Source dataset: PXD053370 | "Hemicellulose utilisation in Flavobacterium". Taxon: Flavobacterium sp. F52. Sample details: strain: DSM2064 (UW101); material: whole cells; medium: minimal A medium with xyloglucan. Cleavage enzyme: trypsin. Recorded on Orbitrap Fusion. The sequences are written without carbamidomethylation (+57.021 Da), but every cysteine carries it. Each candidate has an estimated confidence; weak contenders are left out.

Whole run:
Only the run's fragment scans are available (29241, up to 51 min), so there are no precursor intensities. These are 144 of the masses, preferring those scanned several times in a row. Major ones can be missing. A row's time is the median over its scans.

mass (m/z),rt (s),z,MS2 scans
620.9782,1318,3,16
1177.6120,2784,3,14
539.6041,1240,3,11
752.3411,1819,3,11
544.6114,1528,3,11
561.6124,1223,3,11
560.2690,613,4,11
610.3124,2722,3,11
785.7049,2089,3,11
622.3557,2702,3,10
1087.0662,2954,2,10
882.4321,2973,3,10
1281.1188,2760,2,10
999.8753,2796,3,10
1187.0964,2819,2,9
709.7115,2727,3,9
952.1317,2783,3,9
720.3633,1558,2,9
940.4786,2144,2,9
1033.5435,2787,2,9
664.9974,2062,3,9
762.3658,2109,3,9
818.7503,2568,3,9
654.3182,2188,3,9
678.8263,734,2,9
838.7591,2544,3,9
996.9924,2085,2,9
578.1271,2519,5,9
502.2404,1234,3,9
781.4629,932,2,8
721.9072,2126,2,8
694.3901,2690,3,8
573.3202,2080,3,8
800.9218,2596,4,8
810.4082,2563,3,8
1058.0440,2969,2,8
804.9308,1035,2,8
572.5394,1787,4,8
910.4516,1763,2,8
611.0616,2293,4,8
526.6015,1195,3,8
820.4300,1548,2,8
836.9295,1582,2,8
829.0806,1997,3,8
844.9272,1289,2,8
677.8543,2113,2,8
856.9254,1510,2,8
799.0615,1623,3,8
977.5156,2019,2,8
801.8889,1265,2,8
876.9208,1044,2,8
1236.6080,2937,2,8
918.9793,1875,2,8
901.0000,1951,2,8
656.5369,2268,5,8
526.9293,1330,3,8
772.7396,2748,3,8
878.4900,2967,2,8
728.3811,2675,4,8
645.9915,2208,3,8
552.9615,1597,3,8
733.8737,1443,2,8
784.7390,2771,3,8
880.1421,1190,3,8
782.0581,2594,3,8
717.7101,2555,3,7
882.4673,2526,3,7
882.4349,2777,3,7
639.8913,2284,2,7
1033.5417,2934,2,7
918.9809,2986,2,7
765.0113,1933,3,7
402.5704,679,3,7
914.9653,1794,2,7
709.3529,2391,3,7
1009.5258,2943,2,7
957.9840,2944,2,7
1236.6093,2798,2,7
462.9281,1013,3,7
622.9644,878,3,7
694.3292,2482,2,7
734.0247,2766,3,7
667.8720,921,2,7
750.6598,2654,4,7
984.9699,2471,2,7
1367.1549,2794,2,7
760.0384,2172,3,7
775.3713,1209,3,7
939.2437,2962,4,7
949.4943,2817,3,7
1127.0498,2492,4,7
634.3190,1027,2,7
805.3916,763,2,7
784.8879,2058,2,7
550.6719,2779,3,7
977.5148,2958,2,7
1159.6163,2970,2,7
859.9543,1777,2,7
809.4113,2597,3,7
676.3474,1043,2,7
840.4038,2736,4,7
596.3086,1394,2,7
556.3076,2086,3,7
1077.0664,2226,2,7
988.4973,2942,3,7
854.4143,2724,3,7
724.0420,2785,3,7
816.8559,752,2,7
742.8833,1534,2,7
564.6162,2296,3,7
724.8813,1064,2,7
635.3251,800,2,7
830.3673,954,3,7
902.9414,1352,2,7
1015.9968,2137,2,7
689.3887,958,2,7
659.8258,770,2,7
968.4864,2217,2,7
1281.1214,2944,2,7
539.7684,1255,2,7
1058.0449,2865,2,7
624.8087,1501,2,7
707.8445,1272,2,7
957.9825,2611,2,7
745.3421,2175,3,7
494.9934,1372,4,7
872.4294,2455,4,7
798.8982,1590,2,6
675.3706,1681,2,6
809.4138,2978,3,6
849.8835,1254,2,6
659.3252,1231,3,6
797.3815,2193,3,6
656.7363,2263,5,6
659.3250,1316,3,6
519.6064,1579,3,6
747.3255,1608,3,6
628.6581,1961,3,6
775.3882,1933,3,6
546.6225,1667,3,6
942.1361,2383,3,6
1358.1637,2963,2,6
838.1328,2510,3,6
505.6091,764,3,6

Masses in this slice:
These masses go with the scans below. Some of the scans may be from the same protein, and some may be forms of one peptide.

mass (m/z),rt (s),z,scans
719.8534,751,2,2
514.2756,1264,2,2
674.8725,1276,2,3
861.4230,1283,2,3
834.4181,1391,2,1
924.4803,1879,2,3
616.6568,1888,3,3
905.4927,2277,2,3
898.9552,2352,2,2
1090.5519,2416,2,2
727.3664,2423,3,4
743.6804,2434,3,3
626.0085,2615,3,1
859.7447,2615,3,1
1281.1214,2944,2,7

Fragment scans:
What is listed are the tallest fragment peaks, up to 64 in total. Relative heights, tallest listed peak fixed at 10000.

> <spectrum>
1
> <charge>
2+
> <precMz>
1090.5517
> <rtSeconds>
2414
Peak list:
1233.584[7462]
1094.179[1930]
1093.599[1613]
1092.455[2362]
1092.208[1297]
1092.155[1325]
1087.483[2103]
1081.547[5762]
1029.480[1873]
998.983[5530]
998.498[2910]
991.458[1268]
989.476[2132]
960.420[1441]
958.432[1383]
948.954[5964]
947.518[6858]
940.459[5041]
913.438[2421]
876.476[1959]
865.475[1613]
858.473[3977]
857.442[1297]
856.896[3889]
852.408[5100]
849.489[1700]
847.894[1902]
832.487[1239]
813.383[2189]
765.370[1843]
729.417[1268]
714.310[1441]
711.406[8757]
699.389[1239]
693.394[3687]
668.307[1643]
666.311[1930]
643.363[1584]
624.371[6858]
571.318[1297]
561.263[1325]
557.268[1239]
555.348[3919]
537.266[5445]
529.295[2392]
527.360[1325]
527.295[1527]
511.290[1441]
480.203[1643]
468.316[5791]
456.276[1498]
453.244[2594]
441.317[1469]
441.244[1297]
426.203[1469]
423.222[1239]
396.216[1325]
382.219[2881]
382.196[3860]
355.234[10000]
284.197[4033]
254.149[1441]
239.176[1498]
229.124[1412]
Ranking:
- AIVALSSSFAPFHSVENFEK: 99%
Peaks accounted for: 423.222 [y3] | 537.266 [y4] | 666.311 [y5] | 765.370 [y6] | 852.408 [y7] | 989.476 [y8] | 1233.584 [y10] | 813.383 [y14(2+)] | 856.896 [y15(2+)] | 913.438 [y16(2+)] | 948.954 [y17(2+)] | 998.498 [y18(2+)] | 284.197 [b3] | 355.234 [b4] | 468.316 [b5] | 555.348 [b6] | 729.417 [b8] | 876.476 [b9] | 947.518 [b10] | 847.894 [y15-H2O(2+)] | 940.459 [y17-NH3(2+)] | 624.371 [b7-H2O] | 711.406 [b8-H2O] | 858.473 [b9-H2O] | 1081.547 [precursor-H2O(2+)]

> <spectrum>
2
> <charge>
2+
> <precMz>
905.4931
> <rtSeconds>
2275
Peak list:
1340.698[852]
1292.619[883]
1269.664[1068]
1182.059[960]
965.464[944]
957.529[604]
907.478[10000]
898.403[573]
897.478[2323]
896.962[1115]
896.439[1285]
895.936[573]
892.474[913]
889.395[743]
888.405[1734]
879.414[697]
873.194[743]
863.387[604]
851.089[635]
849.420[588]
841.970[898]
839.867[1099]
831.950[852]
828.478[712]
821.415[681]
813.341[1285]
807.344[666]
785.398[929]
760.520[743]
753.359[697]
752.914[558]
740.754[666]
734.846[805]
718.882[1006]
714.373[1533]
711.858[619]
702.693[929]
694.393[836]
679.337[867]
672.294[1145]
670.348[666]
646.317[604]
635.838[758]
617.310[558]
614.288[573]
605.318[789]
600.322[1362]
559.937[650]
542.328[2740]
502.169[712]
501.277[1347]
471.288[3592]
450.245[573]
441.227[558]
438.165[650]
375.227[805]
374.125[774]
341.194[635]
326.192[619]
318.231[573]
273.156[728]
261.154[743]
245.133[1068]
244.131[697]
Ranking:
- KAGDWGGIVVLGDAPINK: 90%
Peaks accounted for: 261.154 [y2] | 471.288 [y4] | 542.328 [y5] | 714.373 [y7] | 785.398 [b8] | 670.348 [b14(2+)] | 718.882 [b15(2+)] | 244.131 [y2-NH3]

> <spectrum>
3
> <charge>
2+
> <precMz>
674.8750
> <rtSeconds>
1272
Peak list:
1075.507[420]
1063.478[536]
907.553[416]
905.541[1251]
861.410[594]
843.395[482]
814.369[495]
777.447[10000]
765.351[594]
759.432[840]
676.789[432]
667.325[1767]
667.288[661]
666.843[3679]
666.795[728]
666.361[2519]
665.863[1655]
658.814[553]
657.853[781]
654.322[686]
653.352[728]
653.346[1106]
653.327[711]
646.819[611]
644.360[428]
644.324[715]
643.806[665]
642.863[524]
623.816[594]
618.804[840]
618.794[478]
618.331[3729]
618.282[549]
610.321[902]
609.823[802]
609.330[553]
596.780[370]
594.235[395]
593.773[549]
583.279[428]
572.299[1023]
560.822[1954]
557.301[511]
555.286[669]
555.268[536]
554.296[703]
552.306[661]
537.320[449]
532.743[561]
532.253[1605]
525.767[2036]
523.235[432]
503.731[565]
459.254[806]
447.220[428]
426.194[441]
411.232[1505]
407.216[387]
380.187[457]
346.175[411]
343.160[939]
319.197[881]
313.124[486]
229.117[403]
Ranking:
- IDNTKPFTITAK: 99%
Peaks accounted for: 319.197 [y3] | 777.447 [y7] | 905.541 [y8] | 560.822 [y10(2+)] | 618.331 [y11(2+)] | 229.117 [b2] | 343.160 [b3] | 572.299 [b5] | 759.432 [y7-H2O] | 552.306 [y10-NH3(2+)] | 609.330 [y11-H2O(2+)] | 609.823 [y11-NH3(2+)] | 426.194 [b4-H2O] | 554.296 [b5-H2O] | 557.301 [b10-H2O(2+)] | 665.863 [precursor-H2O(2+)] | 666.361 [precursor-NH3(2+)] | 346.175 [internal PFT] | 610.321 [y11-NH3(2+) M+1]

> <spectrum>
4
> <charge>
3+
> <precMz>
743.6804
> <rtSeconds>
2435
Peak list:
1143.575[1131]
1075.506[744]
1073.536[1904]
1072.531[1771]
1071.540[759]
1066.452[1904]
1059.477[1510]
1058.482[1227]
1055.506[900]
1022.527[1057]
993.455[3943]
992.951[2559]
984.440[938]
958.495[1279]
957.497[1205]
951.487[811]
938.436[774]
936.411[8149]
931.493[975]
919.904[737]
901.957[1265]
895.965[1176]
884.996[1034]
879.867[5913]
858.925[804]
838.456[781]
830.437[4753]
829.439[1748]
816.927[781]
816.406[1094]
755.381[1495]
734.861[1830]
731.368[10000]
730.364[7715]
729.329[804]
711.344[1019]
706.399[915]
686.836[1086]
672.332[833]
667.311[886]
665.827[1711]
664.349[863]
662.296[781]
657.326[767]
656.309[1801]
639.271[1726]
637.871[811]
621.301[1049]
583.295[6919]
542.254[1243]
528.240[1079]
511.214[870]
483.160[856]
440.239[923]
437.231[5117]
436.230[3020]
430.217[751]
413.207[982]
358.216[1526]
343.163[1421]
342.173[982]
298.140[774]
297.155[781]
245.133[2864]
Ranking:
- IMILGDMFELGNESHEEHK: 90%
Peaks accounted for: 413.207 [y3] | 542.254 [y4] | 1066.452 [y9] | 879.867 [y15(2+)] | 936.411 [y16(2+)] | 992.951 [y17(2+)] | 1058.482 [y18(2+)] | 245.133 [b2] | 358.216 [b3] | 984.440 [y17-NH3(2+)] | 993.455 [y17(2+) M+1]
Further peaks fit a co-eluting peptide: GVADANQVFFGFGR, charge 2, m/z 742.87; its peaks: 343.163 [b4] | 436.230 [y4] | 528.240 [b6] | 583.295 [y5] | 730.364 [y6]

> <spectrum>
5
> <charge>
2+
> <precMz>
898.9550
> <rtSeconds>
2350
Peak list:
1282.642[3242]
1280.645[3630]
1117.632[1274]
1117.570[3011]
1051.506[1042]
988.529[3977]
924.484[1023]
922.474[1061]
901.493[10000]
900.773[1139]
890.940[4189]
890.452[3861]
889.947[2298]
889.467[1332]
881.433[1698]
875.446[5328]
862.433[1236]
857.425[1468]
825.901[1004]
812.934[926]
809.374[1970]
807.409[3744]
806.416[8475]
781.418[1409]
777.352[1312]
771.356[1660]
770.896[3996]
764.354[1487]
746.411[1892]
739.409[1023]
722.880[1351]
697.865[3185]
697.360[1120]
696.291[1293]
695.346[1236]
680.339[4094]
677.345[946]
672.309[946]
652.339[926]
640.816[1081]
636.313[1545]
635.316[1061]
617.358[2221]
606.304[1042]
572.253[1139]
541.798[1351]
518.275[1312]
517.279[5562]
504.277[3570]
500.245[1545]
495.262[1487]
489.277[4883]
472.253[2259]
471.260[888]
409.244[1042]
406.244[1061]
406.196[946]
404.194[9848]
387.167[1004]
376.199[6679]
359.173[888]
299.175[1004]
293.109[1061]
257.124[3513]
Ranking:
- GQAFIYEIEELDKNK: 99%
Peaks accounted for: 504.277 [y4] | 617.358 [y5] | 746.411 [y6] | 875.446 [y7] | 988.529 [y8] | 1117.570 [y9] | 1280.645 [y10] | 640.816 [y10(2+)] | 697.360 [y11(2+)] | 770.896 [y12(2+)] | 806.416 [y13(2+)] | 257.124 [b3] | 404.194 [b4] | 517.279 [b5] | 680.339 [b6] | 809.374 [b7] | 922.474 [b8] | 1051.506 [b9] | 825.901 [b14(2+)] | 857.425 [y7-H2O] | 387.167 [b4-NH3] | 500.245 [b5-NH3] | 376.199 [a4] | 489.277 [a5] | 652.339 [a6] | 889.947 [precursor-H2O(2+)] | 406.196 [internal IYE] | 495.262 [internal AFIY] | 890.452 [precursor-H2O(2+) M+1]

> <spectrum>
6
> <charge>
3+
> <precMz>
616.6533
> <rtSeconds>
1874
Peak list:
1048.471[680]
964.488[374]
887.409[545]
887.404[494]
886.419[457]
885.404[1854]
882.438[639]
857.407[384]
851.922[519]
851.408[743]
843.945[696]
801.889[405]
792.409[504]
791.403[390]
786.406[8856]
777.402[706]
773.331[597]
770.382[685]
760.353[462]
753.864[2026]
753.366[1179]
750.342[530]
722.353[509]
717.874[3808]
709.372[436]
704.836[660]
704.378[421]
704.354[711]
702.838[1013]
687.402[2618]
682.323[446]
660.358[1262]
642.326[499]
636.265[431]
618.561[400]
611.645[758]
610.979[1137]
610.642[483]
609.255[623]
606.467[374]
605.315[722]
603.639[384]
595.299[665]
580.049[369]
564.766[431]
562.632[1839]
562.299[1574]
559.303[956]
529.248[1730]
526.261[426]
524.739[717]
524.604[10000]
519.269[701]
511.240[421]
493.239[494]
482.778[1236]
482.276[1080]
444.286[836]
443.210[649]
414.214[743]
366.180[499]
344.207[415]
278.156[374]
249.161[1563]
Ranking:
- YIHDLQDYIKDTPVK: 99%
Peaks accounted for: 444.286 [y4] | 559.303 [y5] | 687.402 [y6] | 344.207 [y6(2+)] | 482.276 [y8(2+)] | 660.358 [y11(2+)] | 717.874 [y12(2+)] | 786.406 [y13(2+)] | 524.604 [y13(3+)] | 562.299 [y14(3+)] | 414.214 [b3] | 529.248 [b4] | 642.326 [b5] | 770.382 [b6] | 885.404 [b7] | 443.210 [b7(2+)] | 1048.471 [b8] | 524.739 [b8(2+)] | 702.838 [b11(2+)] | 753.366 [b12(2+)] | 801.889 [b13(2+)] | 595.299 [y10-NH3(2+)] | 709.372 [y12-NH3(2+)] | 777.402 [y13-H2O(2+)] | 511.240 [b4-H2O] | 249.161 [a2] | 610.642 [precursor-H2O(3+)] | 610.979 [precursor-NH3(3+)] | 482.778 [y8(2+) M+1] | 562.632 [y14(3+) M+1] | 753.864 [b12(2+) M+1]

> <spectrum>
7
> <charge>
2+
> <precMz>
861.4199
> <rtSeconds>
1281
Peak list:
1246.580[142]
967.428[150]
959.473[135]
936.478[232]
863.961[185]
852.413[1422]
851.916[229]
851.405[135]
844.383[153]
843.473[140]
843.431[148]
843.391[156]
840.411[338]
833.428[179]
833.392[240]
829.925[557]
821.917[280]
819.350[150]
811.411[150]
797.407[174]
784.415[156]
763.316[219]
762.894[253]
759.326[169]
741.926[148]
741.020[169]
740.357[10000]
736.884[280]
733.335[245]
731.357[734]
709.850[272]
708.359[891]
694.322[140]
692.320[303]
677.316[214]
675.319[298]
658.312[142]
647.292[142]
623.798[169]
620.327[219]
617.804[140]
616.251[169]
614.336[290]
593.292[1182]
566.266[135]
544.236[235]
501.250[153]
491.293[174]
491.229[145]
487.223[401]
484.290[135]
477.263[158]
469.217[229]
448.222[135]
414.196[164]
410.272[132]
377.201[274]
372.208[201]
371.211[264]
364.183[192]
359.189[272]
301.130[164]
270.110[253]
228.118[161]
Ranking:
- EIPGIM[+15.9949]EGTGKPEYGK: 80%
Peaks accounted for: 593.292 [y5] | 936.478 [y9] | 740.357 [y14(2+)] | 843.391 [b8] | 708.359 [y14-CH4SO(2+)] | 731.357 [y14-H2O(2+)] | 852.413 [precursor-H2O(2+)]

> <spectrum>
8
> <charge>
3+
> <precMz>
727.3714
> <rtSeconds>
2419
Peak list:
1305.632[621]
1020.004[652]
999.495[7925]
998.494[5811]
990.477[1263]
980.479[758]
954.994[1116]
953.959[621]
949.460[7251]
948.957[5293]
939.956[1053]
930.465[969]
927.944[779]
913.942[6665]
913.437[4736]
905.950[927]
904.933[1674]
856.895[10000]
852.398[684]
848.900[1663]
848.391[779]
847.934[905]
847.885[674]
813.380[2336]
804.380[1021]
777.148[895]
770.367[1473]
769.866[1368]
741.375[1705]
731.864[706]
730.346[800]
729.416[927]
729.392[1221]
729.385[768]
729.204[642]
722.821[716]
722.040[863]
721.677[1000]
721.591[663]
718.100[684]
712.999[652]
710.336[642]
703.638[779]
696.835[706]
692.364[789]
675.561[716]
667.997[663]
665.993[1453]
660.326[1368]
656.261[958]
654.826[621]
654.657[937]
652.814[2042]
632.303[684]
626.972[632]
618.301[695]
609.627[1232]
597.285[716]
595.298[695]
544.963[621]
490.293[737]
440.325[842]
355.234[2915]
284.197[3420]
Same neutral mass as scan 1, at another charge and at about the same time. Shared peaks include that scan's b4, b8, y7, y14(2+), y15(2+), y16(2+), y17(2+) and y18(2+).
Ranking:
- AIVALSSSFAPFHSVENFEK: 90%
Peaks accounted for: 852.398 [y7] | 652.814 [y11(2+)] | 769.866 [y13(2+)] | 813.380 [y14(2+)] | 856.895 [y15(2+)] | 913.437 [y16(2+)] | 948.957 [y17(2+)] | 998.494 [y18(2+)] | 665.993 [y18(3+)] | 284.197 [b3] | 355.234 [b4] | 729.416 [b8] | 804.380 [y14-H2O(2+)] | 847.885 [y15-H2O(2+)] | 848.391 [y15-NH3(2+)] | 904.933 [y16-NH3(2+)] | 939.956 [y17-H2O(2+)] | 770.367 [y13(2+) M+1] | 913.942 [y16(2+) M+1] | 949.460 [y17(2+) M+1]

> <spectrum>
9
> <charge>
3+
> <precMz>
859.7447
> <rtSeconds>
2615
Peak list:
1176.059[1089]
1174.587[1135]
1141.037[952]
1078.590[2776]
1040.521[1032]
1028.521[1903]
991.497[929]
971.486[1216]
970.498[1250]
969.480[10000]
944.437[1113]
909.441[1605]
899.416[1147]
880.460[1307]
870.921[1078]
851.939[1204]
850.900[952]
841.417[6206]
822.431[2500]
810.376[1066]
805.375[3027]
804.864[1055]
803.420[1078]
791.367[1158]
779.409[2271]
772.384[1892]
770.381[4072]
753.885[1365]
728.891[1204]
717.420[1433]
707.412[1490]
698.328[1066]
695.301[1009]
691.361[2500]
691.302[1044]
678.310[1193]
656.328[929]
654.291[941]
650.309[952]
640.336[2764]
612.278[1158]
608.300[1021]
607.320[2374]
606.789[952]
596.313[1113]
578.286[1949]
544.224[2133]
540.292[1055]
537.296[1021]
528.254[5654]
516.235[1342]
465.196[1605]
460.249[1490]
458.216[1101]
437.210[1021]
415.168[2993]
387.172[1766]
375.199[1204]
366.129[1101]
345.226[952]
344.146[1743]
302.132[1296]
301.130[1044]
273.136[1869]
Ranking:
- YSDVLLM[+15.9949]AAELGSGNAQAYFDAVR: 99%
Peaks accounted for: 345.226 [y3] | 460.249 [y4] | 607.320 [y5] | 770.381 [y6] | 841.417 [y7] | 969.480 [y8] | 1040.521 [y9] | 678.310 [y13(2+)] | 366.129 [b3] | 465.196 [b4] | 578.286 [b5] | 691.361 [b6] | 909.441 [b8] | 302.132 [internal SDV]
Further peaks fit a co-eluting peptide: DLDAEFFTPAGMYIK, charge 2, m/z 859.41; its peaks: 344.146 [b3] | 544.224 [b5] | 779.409 [y7] | 880.460 [y8] | 1174.587 [y10]

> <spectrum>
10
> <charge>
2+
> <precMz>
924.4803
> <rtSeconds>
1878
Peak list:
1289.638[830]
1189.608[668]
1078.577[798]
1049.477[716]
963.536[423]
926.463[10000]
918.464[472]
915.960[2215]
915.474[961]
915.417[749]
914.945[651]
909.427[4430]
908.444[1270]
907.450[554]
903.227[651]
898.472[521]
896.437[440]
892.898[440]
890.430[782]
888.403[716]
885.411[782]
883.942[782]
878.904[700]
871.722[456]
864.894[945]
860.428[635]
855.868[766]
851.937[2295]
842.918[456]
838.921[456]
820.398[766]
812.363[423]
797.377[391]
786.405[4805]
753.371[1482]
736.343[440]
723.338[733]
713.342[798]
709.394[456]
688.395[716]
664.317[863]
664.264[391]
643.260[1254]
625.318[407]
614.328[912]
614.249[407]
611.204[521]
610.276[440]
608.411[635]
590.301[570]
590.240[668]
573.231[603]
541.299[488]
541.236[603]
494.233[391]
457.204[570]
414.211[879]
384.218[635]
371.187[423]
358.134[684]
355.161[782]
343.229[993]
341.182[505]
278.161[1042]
The same neutral mass as scan 6, in a different charge state and at about the same time. Shared peaks include that scan's b3, b7, b12(2+) and y13(2+).
Ranking:
- YIHDLQDYIKDTPVK: 90%
Peaks accounted for: 343.229 [y3] | 963.536 [y8] | 1078.577 [y9] | 786.405 [y13(2+)] | 414.211 [b3] | 885.411 [b7] | 1289.638 [b10] | 753.371 [b12(2+)] | 541.299 [y5-H2O] | 1189.608 [y10-NH3] | 842.918 [b14-NH3(2+)] | 915.474 [precursor-H2O(2+)] | 915.960 [precursor-NH3(2+)] | 494.233 [internal HDLQ]

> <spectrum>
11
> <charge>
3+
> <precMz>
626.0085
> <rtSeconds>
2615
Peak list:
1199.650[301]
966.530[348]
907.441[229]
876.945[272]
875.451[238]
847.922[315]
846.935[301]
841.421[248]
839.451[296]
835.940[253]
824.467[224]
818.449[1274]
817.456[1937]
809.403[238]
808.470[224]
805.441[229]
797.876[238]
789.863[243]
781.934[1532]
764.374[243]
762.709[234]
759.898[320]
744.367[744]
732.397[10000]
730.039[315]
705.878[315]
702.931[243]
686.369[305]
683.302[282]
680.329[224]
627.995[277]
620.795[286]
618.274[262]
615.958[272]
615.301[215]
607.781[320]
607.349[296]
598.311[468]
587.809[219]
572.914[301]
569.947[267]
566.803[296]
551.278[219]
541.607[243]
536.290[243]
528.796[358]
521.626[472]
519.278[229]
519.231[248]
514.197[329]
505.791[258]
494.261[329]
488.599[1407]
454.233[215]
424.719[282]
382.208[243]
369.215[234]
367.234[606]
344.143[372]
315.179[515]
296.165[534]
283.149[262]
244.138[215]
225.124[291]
Ranking:
- ELAVPFRVEDIIEFAK: 90%
Peaks accounted for: 494.261 [y4] | 607.349 [y5] | 732.397 [y12(2+)] | 781.934 [y13(2+)] | 521.626 [y13(3+)] | 817.456 [y14(2+)] | 225.124 [b2-H2O] | 296.165 [b3-H2O] | 744.367 [internal PFRVED]

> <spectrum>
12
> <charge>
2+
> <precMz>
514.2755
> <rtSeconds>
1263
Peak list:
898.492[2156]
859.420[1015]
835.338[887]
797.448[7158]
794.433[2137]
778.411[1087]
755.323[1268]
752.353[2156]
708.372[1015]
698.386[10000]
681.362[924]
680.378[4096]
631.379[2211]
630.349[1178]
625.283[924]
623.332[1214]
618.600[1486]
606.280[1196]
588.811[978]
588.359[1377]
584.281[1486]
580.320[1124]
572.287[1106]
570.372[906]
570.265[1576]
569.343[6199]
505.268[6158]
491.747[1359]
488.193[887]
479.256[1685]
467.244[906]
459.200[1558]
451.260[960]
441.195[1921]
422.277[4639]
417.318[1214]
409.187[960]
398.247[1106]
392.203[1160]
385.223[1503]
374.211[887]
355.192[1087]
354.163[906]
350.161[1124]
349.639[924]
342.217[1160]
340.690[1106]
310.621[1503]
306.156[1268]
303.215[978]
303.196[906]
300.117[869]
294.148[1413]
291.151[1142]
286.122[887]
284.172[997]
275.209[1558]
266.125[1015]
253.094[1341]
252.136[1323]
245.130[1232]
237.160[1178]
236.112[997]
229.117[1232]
Ranking:
- ETVEFFKK: 99%
Peaks accounted for: 275.209 [y2] | 422.277 [y3] | 569.343 [y4] | 698.386 [y5] | 797.448 [y6] | 898.492 [y7] | 459.200 [b4] | 606.280 [b5] | 680.378 [y5-H2O] | 681.362 [y5-NH3] | 340.690 [y5-H2O(2+)] | 441.195 [b4-H2O] | 505.268 [precursor-H2O(2+)] | 229.117 [internal VE]

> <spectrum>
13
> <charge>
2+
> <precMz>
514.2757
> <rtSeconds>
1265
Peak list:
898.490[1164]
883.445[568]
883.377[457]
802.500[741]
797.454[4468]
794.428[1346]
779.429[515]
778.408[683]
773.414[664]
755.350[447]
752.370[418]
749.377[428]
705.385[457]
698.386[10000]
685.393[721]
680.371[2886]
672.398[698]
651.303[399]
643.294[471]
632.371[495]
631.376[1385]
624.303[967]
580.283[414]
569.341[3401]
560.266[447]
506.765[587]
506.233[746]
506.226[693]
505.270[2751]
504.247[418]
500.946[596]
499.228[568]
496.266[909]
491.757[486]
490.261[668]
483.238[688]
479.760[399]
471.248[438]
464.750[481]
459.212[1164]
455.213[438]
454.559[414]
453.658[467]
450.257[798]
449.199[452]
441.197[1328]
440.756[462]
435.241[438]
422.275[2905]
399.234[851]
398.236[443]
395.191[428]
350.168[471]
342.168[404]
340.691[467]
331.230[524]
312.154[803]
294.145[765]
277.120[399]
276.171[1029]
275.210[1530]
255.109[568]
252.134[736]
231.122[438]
The same precursor as scan 12 and at about the same time. The peaks in common include scan 12's y2, y3, y4, y5, y6 and y7.
Ranking:
- ETVEFFKK: 99%
Peaks accounted for: 275.210 [y2] | 422.275 [y3] | 569.341 [y4] | 698.386 [y5] | 797.454 [y6] | 399.234 [y6(2+)] | 898.490 [y7] | 459.212 [b4] | 680.371 [y5-H2O] | 340.691 [y5-H2O(2+)] | 440.756 [y7-H2O(2+)] | 312.154 [b3-H2O] | 441.197 [b4-H2O] | 505.270 [precursor-H2O(2+)] | 276.171 [internal FK] | 277.120 [internal EF]

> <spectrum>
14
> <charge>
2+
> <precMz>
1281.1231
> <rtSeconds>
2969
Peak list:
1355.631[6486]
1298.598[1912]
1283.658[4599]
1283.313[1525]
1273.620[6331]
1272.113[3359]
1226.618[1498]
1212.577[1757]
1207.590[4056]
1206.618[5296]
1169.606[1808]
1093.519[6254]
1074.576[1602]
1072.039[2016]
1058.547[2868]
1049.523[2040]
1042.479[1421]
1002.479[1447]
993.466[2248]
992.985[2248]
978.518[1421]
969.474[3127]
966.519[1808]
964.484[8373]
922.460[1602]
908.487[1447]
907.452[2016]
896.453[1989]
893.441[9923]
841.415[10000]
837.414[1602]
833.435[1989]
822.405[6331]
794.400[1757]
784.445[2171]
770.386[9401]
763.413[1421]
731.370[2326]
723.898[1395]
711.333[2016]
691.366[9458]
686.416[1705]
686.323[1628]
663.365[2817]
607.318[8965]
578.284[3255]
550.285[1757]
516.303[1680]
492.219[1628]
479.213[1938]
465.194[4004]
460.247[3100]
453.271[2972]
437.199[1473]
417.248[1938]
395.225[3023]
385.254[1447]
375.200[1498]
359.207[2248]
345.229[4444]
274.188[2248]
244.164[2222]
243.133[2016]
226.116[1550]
Relative to scan 9, the neutral mass is about 15.98 Da lighter. The peaks in common include scan 9's b5, b6, y3, y4, y5, y6, y7 and y8. Shifted by that mass: that scan's b8 to 893.441.
Ranking:
- YSDVLLMAAELGSGNAQAYFDAVR: 99%
Peaks accounted for: 274.188 [y2] | 345.229 [y3] | 460.247 [y4] | 607.318 [y5] | 770.386 [y6] | 841.415 [y7] | 969.474 [y8] | 1298.598 [y12] | 1355.631 [y13] | 465.194 [b4] | 578.284 [b5] | 691.366 [b6] | 822.405 [b7] | 893.441 [b8] | 964.484 [b9] | 1093.519 [b10] | 1206.618 [b11] | 437.199 [a4] | 550.285 [a5] | 1272.113 [precursor-H2O(2+)] | 243.133 [internal EL]

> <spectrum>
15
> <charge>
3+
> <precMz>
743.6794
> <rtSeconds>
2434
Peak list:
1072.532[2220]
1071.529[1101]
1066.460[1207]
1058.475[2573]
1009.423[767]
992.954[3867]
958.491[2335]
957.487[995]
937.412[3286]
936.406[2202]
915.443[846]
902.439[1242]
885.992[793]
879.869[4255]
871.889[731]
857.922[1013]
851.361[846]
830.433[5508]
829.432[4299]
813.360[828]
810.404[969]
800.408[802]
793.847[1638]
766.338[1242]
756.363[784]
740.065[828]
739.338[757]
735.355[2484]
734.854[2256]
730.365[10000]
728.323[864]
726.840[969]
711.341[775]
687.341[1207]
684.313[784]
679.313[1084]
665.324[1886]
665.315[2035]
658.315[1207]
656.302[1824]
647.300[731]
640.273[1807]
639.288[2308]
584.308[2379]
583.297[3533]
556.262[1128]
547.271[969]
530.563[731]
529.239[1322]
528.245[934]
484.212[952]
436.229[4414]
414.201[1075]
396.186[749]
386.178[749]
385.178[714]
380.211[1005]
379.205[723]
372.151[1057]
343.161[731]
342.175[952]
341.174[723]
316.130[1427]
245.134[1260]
The same precursor as scan 4 and at about the same time. The peaks in common include scan 4's b2, y9, y15(2+), y16(2+), y17(2+) and y18(2+).
Ranking:
- IMILGDMFELGNESHEEHK: 99%
Peaks accounted for: 679.313 [y5] | 766.338 [y6] | 1009.423 [y8] | 1066.460 [y9] | 728.323 [y12(2+)] | 793.847 [y13(2+)] | 851.361 [y14(2+)] | 879.869 [y15(2+)] | 936.406 [y16(2+)] | 992.954 [y17(2+)] | 1058.475 [y18(2+)] | 245.134 [b2] | 396.186 [y3-NH3]
Further peaks fit a co-eluting peptide: GVADANQVFFGFGR, charge 2, m/z 742.87; its peaks: 343.161 [b4] | 379.205 [y3] | 436.229 [y4] | 583.297 [y5] | 730.365 [y6] | 829.432 [y7] | 902.439 [b9] | 957.487 [y8] | 1071.529 [y9]

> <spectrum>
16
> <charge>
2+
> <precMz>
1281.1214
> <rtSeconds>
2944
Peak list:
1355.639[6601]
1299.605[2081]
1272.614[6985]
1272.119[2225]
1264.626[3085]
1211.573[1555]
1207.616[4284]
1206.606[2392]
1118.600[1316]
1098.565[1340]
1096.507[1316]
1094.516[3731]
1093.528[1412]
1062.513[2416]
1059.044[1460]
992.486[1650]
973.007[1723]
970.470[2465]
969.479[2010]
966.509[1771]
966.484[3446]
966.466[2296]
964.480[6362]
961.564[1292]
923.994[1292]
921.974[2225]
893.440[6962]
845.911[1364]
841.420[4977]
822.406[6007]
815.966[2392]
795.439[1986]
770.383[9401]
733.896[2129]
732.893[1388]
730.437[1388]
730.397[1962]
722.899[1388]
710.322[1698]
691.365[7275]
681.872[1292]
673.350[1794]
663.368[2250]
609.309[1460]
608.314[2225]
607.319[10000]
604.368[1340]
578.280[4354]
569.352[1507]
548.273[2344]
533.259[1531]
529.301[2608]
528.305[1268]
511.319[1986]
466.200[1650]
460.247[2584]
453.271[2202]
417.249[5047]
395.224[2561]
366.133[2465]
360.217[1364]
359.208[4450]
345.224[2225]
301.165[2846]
The same precursor as scan 14 and at about the same time. Recurring here: that scan's b11, y3, y4, y5, y6, y7, y8 and y13.
Ranking:
- YSDVLLMAAELGSGNAQAYFDAVR: 99%
Peaks accounted for: 345.224 [y3] | 460.247 [y4] | 607.319 [y5] | 770.383 [y6] | 841.420 [y7] | 969.479 [y8] | 1211.573 [y11] | 1355.639 [y13] | 992.486 [y19(2+)] | 1098.565 [y21(2+)] | 366.133 [b3] | 578.280 [b5] | 691.365 [b6] | 822.406 [b7] | 893.440 [b8] | 964.480 [b9] | 1093.528 [b10] | 1206.606 [b11] | 673.350 [b6-H2O] | 663.368 [a6] | 1272.119 [precursor-H2O(2+)] | 1272.614 [precursor-NH3(2+)]

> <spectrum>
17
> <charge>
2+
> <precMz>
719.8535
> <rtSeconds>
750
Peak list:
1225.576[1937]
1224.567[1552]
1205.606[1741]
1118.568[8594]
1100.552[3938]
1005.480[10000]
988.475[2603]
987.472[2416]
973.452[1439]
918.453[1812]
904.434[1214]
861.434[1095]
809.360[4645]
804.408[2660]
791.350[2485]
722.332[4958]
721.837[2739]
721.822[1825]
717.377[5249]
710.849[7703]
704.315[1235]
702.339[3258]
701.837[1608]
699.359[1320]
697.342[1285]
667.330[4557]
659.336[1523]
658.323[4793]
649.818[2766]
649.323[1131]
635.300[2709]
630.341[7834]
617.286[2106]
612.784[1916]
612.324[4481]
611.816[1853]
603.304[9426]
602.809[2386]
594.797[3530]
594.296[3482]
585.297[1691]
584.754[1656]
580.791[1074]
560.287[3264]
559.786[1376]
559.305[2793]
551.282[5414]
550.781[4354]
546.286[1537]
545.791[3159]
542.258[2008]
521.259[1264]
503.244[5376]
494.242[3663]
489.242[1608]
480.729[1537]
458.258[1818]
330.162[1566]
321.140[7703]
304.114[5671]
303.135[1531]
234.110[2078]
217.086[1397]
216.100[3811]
Ranking:
- TIDKTASSGGSISQS: 99%
Peaks accounted for: 234.110 [y2] | 321.140 [y3] | 521.259 [y5] | 635.300 [y7] | 722.332 [y8] | 809.360 [y9] | 1224.567 [y13] | 612.784 [y13(2+)] | 330.162 [b3] | 458.258 [b4] | 559.305 [b5] | 630.341 [b6] | 717.377 [b7] | 804.408 [b8] | 861.434 [b9] | 918.453 [b10] | 1005.480 [b11] | 503.244 [b11(2+)] | 1118.568 [b12] | 559.786 [b12(2+)] | 1205.606 [b13] | 603.304 [b13(2+)] | 667.330 [b14(2+)] | 216.100 [y2-H2O] | 303.135 [y3-H2O] | 304.114 [y3-NH3] | 617.286 [y7-H2O] | 704.315 [y8-H2O] | 791.350 [y9-H2O] | 612.324 [b6-H2O] | 699.359 [b7-H2O] | 987.472 [b11-H2O] | 494.242 [b11-H2O(2+)] | 1100.552 [b12-H2O] | 550.781 [b12-H2O(2+)] | 551.282 [b12-NH3(2+)] | 594.296 [b13-H2O(2+)] | 594.797 [b13-NH3(2+)] | 658.323 [b14-H2O(2+)] | 710.849 [precursor-H2O(2+)] | 988.475 [b11-H2O M+1] | 1225.576 [y13 M+1]

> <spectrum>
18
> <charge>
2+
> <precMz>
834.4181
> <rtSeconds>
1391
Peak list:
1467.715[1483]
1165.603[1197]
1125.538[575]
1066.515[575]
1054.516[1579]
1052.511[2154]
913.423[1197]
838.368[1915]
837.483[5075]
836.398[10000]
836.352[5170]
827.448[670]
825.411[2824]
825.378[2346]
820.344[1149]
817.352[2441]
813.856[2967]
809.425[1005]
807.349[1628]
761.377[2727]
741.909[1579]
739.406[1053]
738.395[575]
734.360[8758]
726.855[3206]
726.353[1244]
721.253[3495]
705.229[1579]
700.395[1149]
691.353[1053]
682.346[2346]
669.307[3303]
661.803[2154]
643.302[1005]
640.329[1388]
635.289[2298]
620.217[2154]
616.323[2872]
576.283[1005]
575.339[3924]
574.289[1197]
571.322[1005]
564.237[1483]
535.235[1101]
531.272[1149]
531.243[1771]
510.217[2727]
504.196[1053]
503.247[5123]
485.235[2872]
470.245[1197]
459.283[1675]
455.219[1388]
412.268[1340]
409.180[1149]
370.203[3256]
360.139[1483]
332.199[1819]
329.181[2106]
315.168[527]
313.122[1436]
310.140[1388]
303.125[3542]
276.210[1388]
Ranking:
- SISSQIENAYYHKK: 99%
Peaks accounted for: 412.268 [y3] | 575.339 [y4] | 738.395 [y5] | 809.425 [y6] | 1052.511 [y8] | 1165.603 [y9] | 1467.715 [y12] | 734.360 [y12(2+)] | 503.247 [b5] | 616.323 [b6] | 761.377 [b13(2+)] | 574.289 [y9-H2O(2+)] | 682.346 [y11-NH3(2+)] | 485.235 [b5-H2O] | 913.423 [b9-NH3] | 825.411 [precursor-H2O(2+)] | 329.181 [internal SQI] | 535.235 [internal AYYH]

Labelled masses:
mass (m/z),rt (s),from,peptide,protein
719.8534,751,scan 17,TIDKTASSGGSISQS,-
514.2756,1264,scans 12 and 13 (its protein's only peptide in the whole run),ETVEFFKK,Regulatory protein GntR (A0A444VSR7) (rests on one peptide)
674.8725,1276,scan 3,IDNTKPFTITAK,-
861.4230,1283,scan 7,EIPGIM[+15.9949]EGTGKPEYGK (uncertain),-
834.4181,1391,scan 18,SISSQIENAYYHKK,-
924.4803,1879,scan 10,YIHDLQDYIKDTPVK,-
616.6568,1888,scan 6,YIHDLQDYIKDTPVK,-
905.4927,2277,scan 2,KAGDWGGIVVLGDAPINK,-
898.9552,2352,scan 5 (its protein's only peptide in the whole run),GQAFIYEIEELDKNK,Rhodanese domain-containing protein (A0A444W4Z2) (rests on one peptide)
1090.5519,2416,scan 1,AIVALSSSFAPFHSVENFEK,-
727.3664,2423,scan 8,AIVALSSSFAPFHSVENFEK,-
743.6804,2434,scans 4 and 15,IMILGDMFELGNESHEEHK,-
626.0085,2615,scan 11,ELAVPFRVEDIIEFAK,-
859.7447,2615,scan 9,YSDVLLM[+15.9949]AAELGSGNAQAYFDAVR,-
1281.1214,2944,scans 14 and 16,YSDVLLMAAELGSGNAQAYFDAVR,-